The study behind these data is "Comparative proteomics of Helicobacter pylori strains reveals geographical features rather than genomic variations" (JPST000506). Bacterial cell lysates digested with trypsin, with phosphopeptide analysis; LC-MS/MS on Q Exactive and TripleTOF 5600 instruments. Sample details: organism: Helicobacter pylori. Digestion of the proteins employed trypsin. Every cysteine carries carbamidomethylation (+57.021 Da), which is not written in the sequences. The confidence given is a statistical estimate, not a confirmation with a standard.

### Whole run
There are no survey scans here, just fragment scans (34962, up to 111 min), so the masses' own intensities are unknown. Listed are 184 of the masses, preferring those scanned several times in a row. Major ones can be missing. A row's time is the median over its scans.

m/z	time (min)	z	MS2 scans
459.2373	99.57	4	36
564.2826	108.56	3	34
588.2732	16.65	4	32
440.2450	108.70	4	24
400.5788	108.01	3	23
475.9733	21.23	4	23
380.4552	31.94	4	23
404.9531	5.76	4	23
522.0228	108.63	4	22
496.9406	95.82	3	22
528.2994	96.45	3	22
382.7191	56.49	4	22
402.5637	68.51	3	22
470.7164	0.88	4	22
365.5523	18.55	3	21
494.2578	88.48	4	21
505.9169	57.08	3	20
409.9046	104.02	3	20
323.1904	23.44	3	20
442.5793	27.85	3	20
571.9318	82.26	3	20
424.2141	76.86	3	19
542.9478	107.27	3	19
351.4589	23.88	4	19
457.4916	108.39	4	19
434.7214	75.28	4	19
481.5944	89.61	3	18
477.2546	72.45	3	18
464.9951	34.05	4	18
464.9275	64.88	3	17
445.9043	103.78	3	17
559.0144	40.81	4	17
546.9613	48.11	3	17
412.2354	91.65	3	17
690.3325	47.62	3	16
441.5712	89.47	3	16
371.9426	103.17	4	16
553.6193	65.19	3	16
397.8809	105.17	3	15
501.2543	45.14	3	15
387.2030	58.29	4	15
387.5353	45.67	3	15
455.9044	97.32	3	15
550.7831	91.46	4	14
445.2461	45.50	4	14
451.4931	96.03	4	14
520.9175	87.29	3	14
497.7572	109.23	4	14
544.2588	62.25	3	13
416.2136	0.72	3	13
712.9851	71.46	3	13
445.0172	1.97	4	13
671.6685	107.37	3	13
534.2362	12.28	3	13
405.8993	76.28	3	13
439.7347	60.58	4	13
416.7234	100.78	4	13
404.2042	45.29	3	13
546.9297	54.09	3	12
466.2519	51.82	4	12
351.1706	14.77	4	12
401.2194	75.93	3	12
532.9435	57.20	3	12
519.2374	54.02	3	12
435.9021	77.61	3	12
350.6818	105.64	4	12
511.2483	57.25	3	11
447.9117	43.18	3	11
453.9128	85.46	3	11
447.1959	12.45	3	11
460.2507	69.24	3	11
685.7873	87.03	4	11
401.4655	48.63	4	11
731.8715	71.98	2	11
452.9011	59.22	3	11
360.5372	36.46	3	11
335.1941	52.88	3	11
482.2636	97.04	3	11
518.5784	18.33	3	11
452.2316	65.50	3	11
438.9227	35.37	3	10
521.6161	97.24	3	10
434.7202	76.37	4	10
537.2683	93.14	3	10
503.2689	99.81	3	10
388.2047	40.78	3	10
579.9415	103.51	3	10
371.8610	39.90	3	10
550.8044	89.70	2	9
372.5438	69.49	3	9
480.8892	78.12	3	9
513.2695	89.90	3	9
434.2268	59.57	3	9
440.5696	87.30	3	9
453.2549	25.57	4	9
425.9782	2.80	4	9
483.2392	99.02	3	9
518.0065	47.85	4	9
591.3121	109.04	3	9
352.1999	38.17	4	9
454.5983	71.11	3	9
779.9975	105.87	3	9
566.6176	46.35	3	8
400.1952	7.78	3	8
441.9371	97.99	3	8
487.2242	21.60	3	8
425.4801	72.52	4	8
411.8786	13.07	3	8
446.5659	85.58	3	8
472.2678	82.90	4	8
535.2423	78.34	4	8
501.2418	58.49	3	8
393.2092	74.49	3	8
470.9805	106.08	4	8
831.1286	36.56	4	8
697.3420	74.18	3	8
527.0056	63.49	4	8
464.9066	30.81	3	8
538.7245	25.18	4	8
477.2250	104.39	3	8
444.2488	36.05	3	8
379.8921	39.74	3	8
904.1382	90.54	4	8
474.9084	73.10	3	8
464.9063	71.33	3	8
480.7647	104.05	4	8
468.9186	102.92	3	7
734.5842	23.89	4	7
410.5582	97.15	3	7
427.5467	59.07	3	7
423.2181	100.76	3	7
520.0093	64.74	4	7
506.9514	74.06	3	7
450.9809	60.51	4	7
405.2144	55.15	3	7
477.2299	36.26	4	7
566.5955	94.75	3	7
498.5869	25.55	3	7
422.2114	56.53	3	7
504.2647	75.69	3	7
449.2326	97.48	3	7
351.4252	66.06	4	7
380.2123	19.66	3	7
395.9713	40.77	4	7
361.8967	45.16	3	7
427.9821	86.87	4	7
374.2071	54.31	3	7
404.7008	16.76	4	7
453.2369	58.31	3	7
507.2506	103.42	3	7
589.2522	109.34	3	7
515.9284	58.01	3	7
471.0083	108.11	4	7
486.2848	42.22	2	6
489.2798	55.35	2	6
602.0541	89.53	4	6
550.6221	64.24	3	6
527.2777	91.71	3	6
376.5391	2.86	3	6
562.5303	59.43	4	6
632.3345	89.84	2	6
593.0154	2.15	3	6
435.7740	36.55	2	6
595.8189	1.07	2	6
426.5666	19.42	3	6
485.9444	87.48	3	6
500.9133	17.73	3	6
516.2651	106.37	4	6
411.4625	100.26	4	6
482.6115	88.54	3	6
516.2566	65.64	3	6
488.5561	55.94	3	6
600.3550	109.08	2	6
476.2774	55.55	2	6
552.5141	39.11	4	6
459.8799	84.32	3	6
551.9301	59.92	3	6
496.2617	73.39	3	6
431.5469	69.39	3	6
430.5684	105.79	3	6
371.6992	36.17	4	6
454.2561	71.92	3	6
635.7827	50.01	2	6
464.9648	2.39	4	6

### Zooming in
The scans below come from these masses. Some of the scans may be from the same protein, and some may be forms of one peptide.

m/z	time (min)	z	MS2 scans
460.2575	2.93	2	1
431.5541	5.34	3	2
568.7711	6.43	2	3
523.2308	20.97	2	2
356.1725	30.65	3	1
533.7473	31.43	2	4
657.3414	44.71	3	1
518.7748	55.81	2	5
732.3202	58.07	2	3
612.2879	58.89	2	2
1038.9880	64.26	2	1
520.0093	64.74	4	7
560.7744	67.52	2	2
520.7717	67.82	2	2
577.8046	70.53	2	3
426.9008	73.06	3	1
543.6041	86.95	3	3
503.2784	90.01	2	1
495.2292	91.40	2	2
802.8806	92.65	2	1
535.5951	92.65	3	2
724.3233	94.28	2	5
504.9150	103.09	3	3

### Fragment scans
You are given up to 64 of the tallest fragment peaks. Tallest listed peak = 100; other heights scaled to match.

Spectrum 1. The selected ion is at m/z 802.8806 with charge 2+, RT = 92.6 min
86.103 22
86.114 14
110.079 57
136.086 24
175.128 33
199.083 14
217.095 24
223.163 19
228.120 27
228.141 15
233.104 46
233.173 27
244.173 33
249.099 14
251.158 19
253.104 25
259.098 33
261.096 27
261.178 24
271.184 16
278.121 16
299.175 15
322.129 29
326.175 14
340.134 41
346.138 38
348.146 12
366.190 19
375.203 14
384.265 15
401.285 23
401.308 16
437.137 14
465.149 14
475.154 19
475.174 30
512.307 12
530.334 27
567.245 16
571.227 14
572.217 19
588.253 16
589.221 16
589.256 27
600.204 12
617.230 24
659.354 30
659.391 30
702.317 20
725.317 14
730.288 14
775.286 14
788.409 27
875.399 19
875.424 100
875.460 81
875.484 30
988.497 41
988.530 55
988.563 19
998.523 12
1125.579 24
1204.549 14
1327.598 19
Best hit: YNSDHISEEEIIR (secure, 99%)
What each peak is:
ion	m/z
y3	401.285
y4	530.334
y6	788.409
y7	875.460
y8	988.530
y9	1125.579
b5	617.230
y3-NH3	384.265
b5-NH3	600.204

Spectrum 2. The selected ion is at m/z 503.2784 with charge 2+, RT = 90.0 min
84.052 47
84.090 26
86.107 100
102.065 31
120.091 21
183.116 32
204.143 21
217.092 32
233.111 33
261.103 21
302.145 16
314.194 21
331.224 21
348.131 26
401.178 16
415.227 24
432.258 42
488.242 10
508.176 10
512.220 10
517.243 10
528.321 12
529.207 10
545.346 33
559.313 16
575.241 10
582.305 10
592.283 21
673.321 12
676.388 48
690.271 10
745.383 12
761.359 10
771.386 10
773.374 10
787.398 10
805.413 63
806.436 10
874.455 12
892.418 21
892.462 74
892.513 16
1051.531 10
Best hit: ISEMLTGVR (secure, 99%)
What each peak is:
ion	m/z
y4	432.258
y5	545.346
y6	676.388
y8	892.462
y4-NH3	415.227
y5-NH3	528.321
y8-H2O	874.455
b2-H2O	183.116

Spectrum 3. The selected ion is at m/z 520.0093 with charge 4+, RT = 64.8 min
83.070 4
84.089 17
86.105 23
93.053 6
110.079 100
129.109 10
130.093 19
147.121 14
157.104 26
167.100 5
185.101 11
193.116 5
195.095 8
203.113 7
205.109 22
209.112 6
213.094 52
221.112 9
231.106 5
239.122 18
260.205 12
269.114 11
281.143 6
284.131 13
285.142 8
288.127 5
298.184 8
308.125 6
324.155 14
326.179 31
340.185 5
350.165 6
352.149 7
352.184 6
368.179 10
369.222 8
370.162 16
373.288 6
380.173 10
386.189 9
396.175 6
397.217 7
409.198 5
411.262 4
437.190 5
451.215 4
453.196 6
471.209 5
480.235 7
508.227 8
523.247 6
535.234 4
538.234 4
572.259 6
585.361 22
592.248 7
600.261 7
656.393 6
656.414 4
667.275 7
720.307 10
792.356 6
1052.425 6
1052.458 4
Best hit: TMHTFHTEGAGGGHAPDIIK (uncertain, 60%)
What each peak is:
ion	m/z
y3	373.288
y5	585.361
y6	656.393
b4	471.209
b3-H2O	352.149
b4-H2O	453.196
b5-H2O	600.261

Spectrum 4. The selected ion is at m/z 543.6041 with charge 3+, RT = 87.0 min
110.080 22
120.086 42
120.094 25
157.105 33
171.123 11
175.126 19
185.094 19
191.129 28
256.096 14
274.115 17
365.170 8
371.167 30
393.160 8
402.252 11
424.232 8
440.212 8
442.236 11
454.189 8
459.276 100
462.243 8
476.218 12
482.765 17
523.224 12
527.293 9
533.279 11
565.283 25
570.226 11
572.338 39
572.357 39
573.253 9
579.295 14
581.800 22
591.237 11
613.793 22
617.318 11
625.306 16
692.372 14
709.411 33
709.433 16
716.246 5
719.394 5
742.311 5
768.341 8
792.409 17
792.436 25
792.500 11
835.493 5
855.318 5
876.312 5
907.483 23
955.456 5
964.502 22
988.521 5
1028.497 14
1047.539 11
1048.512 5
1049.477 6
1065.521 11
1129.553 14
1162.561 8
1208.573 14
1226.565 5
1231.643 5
Best hit: FAPSPTGDM[+15.9949]HIGNLR (secure, 99%)
What each peak is:
ion	m/z
y3	402.252
y4	459.276
y5	572.357
y6	709.411
y9	1028.497
y10	1129.553
y10^2	565.283
y11^2	613.793
y4-NH3	442.236
y6-NH3	692.372
y8-CH4SO	907.483
y9-CH4SO	964.502
y10-CH4SO^2	533.279
y11-H2O	1208.573

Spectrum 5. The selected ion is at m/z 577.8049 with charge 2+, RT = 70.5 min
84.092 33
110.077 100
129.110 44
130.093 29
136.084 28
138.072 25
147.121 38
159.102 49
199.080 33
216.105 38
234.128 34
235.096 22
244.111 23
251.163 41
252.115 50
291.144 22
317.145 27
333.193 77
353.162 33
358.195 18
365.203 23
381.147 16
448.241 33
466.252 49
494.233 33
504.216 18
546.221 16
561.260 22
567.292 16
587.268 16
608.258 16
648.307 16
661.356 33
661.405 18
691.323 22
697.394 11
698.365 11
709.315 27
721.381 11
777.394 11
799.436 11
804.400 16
Best hit: NELHNTIWK (probable, 90%)
What each peak is:
ion	m/z
y2	333.193
y5	661.356
b4	494.233
b6	709.315
b6-H2O	691.323
b7-H2O	804.400

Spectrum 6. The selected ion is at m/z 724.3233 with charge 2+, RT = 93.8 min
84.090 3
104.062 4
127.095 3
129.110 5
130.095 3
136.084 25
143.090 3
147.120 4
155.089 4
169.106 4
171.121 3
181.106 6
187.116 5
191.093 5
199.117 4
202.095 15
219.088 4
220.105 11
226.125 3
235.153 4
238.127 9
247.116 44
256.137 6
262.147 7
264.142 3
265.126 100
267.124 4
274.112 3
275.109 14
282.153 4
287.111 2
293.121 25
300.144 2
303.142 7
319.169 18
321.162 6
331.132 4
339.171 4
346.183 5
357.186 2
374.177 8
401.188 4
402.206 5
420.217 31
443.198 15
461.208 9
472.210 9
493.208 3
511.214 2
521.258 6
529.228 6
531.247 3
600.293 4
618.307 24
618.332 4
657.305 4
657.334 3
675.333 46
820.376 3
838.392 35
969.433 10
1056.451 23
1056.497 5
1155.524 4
Best hit: EYVSMYGPTTGDK (secure, 99%)
What each peak is:
ion	m/z
y4	420.217
y5	521.258
y6	618.307
y7	675.333
y8	838.392
y9	969.433
y10	1056.451
y11	1155.524
y4-H2O	402.206
y6-H2O	600.293
y8-H2O	820.376
b3-H2O	374.177
b4-H2O	461.208

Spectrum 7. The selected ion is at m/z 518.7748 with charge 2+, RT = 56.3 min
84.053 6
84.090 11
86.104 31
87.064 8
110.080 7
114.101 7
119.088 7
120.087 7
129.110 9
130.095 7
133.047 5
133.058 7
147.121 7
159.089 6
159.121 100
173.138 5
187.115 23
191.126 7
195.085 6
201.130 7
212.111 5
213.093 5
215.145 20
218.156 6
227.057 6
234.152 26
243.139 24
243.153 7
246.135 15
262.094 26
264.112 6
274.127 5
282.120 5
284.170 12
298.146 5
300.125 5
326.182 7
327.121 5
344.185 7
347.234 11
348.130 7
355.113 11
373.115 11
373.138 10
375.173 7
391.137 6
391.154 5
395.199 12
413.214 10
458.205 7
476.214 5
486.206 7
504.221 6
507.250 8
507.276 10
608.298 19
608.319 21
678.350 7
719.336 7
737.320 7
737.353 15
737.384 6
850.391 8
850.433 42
Best hit: SVLETCISK (probable, 90%)
What each peak is:
ion	m/z
y3	347.234
y4	507.250
y5	608.298
y6	737.353
y7	850.433
y6-H2O	719.336

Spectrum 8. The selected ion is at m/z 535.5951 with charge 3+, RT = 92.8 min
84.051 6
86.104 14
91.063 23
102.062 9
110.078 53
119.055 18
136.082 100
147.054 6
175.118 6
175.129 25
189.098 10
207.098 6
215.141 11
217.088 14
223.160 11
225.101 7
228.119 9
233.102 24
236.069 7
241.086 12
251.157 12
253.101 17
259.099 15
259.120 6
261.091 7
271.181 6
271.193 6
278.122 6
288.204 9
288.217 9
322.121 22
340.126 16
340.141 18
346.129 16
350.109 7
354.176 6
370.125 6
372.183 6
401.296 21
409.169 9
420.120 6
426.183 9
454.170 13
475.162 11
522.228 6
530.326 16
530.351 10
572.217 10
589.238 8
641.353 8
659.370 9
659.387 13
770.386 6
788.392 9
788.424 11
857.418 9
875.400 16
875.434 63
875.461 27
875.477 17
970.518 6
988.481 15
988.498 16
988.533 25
The same neutral mass as scan 1, at another charge and at about the same time. The peaks in common include scan 1's y4, y6 and y8.
Best hit: YNSDHISEEEIIR (secure, 99%)
What each peak is:
ion	m/z
y1	175.118
y2	288.204
y4	530.326
y5	659.370
y6	788.424
y7	875.434
y8	988.533
y2-NH3	271.181
y5-H2O	641.353
y8-H2O	970.518
b2-NH3	261.091

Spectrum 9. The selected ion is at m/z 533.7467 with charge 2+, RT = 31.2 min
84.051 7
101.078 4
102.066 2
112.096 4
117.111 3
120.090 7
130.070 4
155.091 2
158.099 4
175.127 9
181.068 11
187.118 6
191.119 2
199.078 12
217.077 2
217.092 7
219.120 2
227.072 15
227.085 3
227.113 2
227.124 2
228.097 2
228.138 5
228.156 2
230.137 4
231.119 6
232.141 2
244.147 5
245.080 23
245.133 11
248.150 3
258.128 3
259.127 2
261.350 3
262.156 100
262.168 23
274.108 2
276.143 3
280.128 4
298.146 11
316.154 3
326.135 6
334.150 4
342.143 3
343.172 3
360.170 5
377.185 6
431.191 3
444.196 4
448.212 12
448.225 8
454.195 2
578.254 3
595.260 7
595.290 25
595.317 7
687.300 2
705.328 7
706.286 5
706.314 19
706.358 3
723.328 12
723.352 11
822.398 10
Best hit: EDVQFADSR (secure, 99%)
What each peak is:
ion	m/z
y2	262.156
y3	377.185
y4	448.212
y5	595.290
y5^2	298.146
y6	723.352
y7	822.398
b2	245.080
y2-H2O	244.147
y4-NH3	431.191
y5-NH3	578.254
y6-H2O	705.328
y6-NH3	706.314
b2-H2O	227.072
b3-H2O	326.135
b4-H2O	454.195
a3	316.154
int. VQ	228.138
int. ADS	274.108

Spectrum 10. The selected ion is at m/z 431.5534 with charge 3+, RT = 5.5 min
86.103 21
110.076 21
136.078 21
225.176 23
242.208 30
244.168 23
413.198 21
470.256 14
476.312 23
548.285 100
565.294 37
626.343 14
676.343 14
Best hit: RLYDQM[+15.9949]PEPK (probable, 90%)
What each peak is:
ion	m/z
y2	244.168
y4	470.256
b4	548.285
b5	676.343
Y immonium	136.078

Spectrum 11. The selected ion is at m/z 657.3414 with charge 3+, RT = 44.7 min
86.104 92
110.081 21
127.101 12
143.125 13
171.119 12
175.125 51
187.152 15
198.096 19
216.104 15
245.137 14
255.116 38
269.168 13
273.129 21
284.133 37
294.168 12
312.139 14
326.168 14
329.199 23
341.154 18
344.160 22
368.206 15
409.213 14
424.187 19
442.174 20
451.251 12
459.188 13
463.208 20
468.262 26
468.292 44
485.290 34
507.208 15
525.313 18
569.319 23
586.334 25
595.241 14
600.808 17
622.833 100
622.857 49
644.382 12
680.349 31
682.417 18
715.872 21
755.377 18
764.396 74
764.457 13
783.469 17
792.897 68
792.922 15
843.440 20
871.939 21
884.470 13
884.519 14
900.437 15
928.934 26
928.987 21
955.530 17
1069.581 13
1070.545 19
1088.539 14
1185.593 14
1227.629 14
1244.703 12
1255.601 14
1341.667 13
Best hit: IGGGTGPADGTNATTITPGRR (secure, 99%)
What each peak is:
ion	m/z
y4	485.290
y5	586.334
y12^2	622.833
y13^2	680.349
y14^2	715.872
y15^2	764.396
y16^2	792.897
y17^2	843.440
y18^2	871.939
y19^2	900.437
y4-NH3	468.262
y5-NH3	569.319
y9-NH3	955.530
y10-NH3	1069.581
y12-NH3	1227.629
y13-H2O	1341.667
y15-H2O^2	755.377

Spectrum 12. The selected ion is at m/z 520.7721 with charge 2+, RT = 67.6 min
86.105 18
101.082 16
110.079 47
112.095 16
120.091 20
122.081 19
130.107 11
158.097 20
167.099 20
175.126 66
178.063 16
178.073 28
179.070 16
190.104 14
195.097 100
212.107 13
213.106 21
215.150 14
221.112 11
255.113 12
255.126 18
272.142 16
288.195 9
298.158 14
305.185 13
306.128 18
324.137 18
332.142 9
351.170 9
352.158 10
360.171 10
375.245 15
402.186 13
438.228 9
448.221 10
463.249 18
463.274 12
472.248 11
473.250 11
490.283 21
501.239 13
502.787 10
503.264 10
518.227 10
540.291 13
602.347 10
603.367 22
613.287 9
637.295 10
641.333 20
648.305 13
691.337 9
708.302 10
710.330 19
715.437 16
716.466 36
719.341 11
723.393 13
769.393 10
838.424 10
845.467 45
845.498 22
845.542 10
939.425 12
Best hit: DRQTFAFR (probable, 90%)
What each peak is:
ion	m/z
y4	540.291
y5	641.333
y6	769.393
y7^2	463.249
b4	501.239
b5	648.305
b6	719.341
b6^2	360.171
b6-H2O^2	351.170

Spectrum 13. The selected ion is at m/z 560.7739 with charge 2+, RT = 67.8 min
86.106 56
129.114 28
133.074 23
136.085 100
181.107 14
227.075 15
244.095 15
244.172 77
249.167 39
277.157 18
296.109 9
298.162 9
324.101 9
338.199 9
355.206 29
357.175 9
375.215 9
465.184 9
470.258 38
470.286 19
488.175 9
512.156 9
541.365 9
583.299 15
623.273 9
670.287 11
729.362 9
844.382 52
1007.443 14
Best hit: LYDQMPEPK (secure, 99%)
What each peak is:
ion	m/z
y4	470.258
y6	729.362
y7	844.382
y8	1007.443

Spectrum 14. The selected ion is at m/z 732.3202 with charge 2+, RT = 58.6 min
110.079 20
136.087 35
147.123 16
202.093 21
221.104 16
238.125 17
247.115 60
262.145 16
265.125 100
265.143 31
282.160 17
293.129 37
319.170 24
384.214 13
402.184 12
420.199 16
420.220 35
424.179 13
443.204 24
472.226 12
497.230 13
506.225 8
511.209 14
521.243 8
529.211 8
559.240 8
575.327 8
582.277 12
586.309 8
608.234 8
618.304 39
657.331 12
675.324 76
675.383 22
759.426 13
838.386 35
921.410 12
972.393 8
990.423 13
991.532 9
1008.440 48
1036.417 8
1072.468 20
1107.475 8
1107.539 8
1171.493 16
Against scan 6, this peptide measures about 15.99 Da heavier. Shared peaks include scan 6's y6, y7 and y8.
Best hit: EYVSM[+15.9949]YGPTTGDK (probable, 90%)
What each peak is:
ion	m/z
y6	618.304
y7	675.324
y8	838.386
b5-H2O	608.234

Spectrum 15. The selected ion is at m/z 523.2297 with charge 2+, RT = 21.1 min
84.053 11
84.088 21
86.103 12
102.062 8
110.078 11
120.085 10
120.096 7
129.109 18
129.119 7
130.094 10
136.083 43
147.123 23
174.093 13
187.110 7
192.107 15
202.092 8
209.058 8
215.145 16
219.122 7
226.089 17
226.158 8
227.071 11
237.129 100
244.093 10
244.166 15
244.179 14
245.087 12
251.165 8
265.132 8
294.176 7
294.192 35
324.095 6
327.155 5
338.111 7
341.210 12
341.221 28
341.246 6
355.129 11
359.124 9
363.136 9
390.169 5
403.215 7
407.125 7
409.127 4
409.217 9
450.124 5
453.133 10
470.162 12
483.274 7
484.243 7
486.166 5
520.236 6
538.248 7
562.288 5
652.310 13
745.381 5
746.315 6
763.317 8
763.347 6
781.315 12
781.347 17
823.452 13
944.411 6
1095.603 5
Best hit: TYENEDFK (probable, 90%)
What each peak is:
ion	m/z
y2	294.176
y4	538.248
y6	781.347
y7	944.411
y4-H2O	520.236
y6-H2O	763.317

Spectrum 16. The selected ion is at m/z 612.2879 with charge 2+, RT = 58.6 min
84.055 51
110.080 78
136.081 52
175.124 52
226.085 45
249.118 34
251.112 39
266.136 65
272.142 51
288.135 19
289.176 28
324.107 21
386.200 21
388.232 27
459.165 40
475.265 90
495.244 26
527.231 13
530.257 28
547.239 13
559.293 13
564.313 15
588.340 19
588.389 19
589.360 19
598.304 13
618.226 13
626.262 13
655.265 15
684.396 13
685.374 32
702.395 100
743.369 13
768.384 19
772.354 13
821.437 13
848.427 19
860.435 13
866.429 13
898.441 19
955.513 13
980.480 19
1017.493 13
Best hit: ENDYNLSVNR (secure, 99%)
What each peak is:
ion	m/z
y3	388.232
y4	475.265
y5	588.340
y6	702.395
y8	980.480
y6-NH3	685.374
y7-NH3	848.427
b2-H2O	226.085
b5-H2O	618.226

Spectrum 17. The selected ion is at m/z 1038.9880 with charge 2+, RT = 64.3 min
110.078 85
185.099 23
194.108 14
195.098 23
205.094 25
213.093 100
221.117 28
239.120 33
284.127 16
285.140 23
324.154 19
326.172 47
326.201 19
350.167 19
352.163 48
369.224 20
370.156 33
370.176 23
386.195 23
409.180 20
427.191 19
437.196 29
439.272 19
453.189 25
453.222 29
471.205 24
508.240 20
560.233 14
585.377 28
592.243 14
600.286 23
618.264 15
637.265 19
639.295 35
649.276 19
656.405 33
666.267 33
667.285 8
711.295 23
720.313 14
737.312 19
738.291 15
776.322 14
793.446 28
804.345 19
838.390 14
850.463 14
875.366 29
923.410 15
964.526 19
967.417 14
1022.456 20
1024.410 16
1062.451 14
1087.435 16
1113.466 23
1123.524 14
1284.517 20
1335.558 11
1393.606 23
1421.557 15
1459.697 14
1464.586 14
Best hit: TMHTFHTEGAGGGHAPDIIK (probable, 90%)
What each peak is:
ion	m/z
y6	656.405
y7	793.446
y8	850.463
y10	964.526
y15	1459.697
b3	370.156
b4	471.205
b5	618.264
b10	1113.466
b13	1284.517
b14^2	711.295
b4-H2O	453.189
b6-H2O	737.312
b8-H2O	967.417
b9-H2O	1024.410

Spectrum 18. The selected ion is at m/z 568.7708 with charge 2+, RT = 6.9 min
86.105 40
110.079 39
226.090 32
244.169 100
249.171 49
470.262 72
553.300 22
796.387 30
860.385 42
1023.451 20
Against scan 13, this peptide measures about 15.99 Da heavier. Shared peaks include that scan's y4. Moved by the same mass: scan 13's y7 to 860.385, y8 to 1023.451.
Best hit: LYDQM[+15.9949]PEPK (secure, 99%)
What each peak is:
ion	m/z
y2	244.169
y4	470.262
y7	860.385
y8	1023.451
y5-CH4SO	553.300
y7-CH4SO	796.387

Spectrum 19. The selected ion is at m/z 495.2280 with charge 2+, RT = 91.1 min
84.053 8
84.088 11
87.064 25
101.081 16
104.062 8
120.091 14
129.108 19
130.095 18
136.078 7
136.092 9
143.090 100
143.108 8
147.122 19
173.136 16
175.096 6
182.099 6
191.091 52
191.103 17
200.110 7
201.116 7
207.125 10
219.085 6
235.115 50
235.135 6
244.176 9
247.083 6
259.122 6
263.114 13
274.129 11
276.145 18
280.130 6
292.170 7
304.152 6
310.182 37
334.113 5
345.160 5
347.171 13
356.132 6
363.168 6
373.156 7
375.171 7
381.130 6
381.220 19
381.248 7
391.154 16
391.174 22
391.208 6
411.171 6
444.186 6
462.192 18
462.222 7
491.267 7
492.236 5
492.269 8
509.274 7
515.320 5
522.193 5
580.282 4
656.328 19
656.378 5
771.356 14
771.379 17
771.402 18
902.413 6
Best hit: SMDFQAYK (probable, 90%)
What each peak is:
ion	m/z
y2	310.182
y3	381.220
y4	509.274
y5	656.328
y6	771.379
y7	902.413
b2	219.085
b3	334.113
y2-H2O	292.170
y4-H2O	491.267
y4-NH3	492.236
Y immonium	136.078

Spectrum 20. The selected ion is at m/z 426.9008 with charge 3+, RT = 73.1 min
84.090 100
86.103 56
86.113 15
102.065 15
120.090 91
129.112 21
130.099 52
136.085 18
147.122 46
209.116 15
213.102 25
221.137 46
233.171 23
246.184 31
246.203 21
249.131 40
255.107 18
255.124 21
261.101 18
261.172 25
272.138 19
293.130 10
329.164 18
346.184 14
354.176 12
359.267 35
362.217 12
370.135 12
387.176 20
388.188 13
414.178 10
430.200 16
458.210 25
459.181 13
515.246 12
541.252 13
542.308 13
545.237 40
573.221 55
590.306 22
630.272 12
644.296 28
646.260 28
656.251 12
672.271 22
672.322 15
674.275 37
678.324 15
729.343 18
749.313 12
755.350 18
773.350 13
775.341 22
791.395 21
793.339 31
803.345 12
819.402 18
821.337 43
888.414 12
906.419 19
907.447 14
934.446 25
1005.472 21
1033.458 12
Best hit: VDRDGETFLVK (probable, 90%)
What each peak is:
ion	m/z
y2	246.184
y3	359.267
y10^2	590.306
b7	773.350
b7^2	387.176
b3-NH3	354.176
R immonium	129.112

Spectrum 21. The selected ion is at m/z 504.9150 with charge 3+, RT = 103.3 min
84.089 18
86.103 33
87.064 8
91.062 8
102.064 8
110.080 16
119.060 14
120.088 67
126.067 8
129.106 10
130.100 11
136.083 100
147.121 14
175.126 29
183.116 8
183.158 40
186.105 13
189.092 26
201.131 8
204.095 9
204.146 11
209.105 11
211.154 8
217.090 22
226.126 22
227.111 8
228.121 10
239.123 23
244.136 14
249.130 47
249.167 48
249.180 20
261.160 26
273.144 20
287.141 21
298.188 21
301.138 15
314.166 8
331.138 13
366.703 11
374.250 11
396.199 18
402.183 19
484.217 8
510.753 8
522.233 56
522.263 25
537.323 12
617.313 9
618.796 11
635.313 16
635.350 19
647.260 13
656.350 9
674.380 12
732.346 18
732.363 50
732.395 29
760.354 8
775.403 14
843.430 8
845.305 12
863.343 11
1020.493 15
Best hit: YISENMTHYINK (probable, 90%)
What each peak is:
ion	m/z
y2	261.160
y6	775.403
y8	1020.493
y8^2	510.753
y10^2	618.796

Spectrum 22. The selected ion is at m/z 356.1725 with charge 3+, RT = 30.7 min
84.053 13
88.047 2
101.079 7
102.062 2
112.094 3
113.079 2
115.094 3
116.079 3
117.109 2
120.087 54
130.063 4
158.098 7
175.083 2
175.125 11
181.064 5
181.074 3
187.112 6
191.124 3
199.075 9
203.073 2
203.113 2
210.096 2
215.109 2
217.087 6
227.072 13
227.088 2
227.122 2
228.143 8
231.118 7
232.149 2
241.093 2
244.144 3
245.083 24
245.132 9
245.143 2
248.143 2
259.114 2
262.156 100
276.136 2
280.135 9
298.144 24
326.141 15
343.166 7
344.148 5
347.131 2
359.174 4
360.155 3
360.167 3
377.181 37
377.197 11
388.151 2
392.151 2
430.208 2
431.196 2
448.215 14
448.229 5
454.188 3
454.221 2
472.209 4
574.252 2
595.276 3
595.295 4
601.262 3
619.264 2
Same neutral mass as scan 9, at another charge. The peaks in common include that scan's y2, y3, y4, y5 and y5^2.
Best hit: EDVQFADSR (secure, 99%)
What each peak is:
ion	m/z
y2	262.156
y3	377.181
y4	448.215
y5	595.276
y5^2	298.144
b3	344.148
b4	472.209
b5	619.264
y2-H2O	244.144
y3-H2O	359.174
y3-NH3	360.155
y4-H2O	430.208
y4-NH3	431.196
b3-H2O	326.141
b4-H2O	454.188
b5-H2O	601.262
int. QF-CO	248.143
int. QF	276.136

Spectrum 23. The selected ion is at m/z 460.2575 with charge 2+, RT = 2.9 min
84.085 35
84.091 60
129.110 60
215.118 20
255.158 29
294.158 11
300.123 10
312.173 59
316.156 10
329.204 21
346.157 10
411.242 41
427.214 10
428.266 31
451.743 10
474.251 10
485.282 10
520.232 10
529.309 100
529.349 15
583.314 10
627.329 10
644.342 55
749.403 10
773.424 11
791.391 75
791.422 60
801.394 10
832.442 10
Best hit: KFDTVGPR (secure, 99%)
What each peak is:
ion	m/z
y4	428.266
y5	529.309
y6	644.342
y7	791.391
y3-NH3	312.173
y4-NH3	411.242
b6-NH3^2	316.156
precursor-NH3^2	451.743

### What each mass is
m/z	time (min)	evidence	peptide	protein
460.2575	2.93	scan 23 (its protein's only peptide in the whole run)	KFDTVGPR	secF (rests on one peptide)
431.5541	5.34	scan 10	RLYDQM[+15.9949]PEPK	nuoB
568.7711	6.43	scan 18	LYDQM[+15.9949]PEPK	nuoB
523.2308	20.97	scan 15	TYENEDFK	gltX2
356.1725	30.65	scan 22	EDVQFADSR	ureB
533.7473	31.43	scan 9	EDVQFADSR	ureB
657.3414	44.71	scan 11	IGGGTGPADGTNATTITPGRR	ureB
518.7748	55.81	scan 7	SVLETCISK	dnaJ
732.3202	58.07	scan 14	EYVSM[+15.9949]YGPTTGDK	ureB
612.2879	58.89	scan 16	ENDYNLSVNR	site-specific DNA-methyltransferase (adenine-specific) (A0A438XZ86)
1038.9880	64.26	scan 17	TMHTFHTEGAGGGHAPDIIK	ureB
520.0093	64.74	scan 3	TMHTFHTEGAGGGHAPDIIK (uncertain)	ureB, if the peptide is right
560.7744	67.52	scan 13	LYDQMPEPK	nuoB
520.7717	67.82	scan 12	DRQTFAFR	dnaJ
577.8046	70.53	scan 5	NELHNTIWK	site-specific DNA-methyltransferase (adenine-specific) (A0A438XZ86)
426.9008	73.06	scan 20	VDRDGETFLVK	CusA/CzcA family heavy metal efflux RND transporter (A0AAN1MWU2)
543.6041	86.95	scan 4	FAPSPTGDM[+15.9949]HIGNLR	gltX2
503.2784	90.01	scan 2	ISEMLTGVR	CusA/CzcA family heavy metal efflux RND transporter (A0AAN1MWU2)
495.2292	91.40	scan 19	SMDFQAYK	gltX2
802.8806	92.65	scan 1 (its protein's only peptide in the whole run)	YNSDHISEEEIIR	yajR (rests on one peptide)
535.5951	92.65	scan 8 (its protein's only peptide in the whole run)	YNSDHISEEEIIR	yajR (rests on one peptide)
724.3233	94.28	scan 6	EYVSMYGPTTGDK	ureB
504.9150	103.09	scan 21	YISENMTHYINK	site-specific DNA-methyltransferase (adenine-specific) (A0A438XZ86)

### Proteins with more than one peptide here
- Scans 2 and 20: 2 peptides of CusA/CzcA family heavy metal efflux RND transporter (C2842_04975, A0AAN1MWU2). These scans cover residues 220-230 and 656-664 of its 1020 residues.
- Scans 4, 15 and 19: 3 peptides of GlutamylGlutaminyl-tRNA synthetase (gltX2, Q9ZLJ1). These scans cover residues 4-18, 357-364 and 376-383 of its 439 residues.
- Scans 5, 16 and 21: 3 peptides of site-specific DNA-methyltransferase (adenine-specific) (EC518_01845, A0A438XZ86). These scans cover residues 23-31, 57-68 and 479-488 of its 531 residues.
- Scans 6, 9, 11, 14, 17 and 22: 4 peptides of Urease subunit beta (ureB, P69996). These scans cover residues 8-20, 157-177, 269-288 and 330-338 of its 569 residues. Scan 3 may belong here too.
- Scans 7 and 12: 2 peptides of Chaperone protein DnaJ (dnaJ, A0A1Q2PQG5). These scans cover residues 297-304 and 355-363 of its 369 residues.
- Scans 10, 13 and 18: 2 peptides of NADH-quinone oxidoreductase subunit B (nuoB, O25851). These scans cover residues 80-89 of its 159 residues.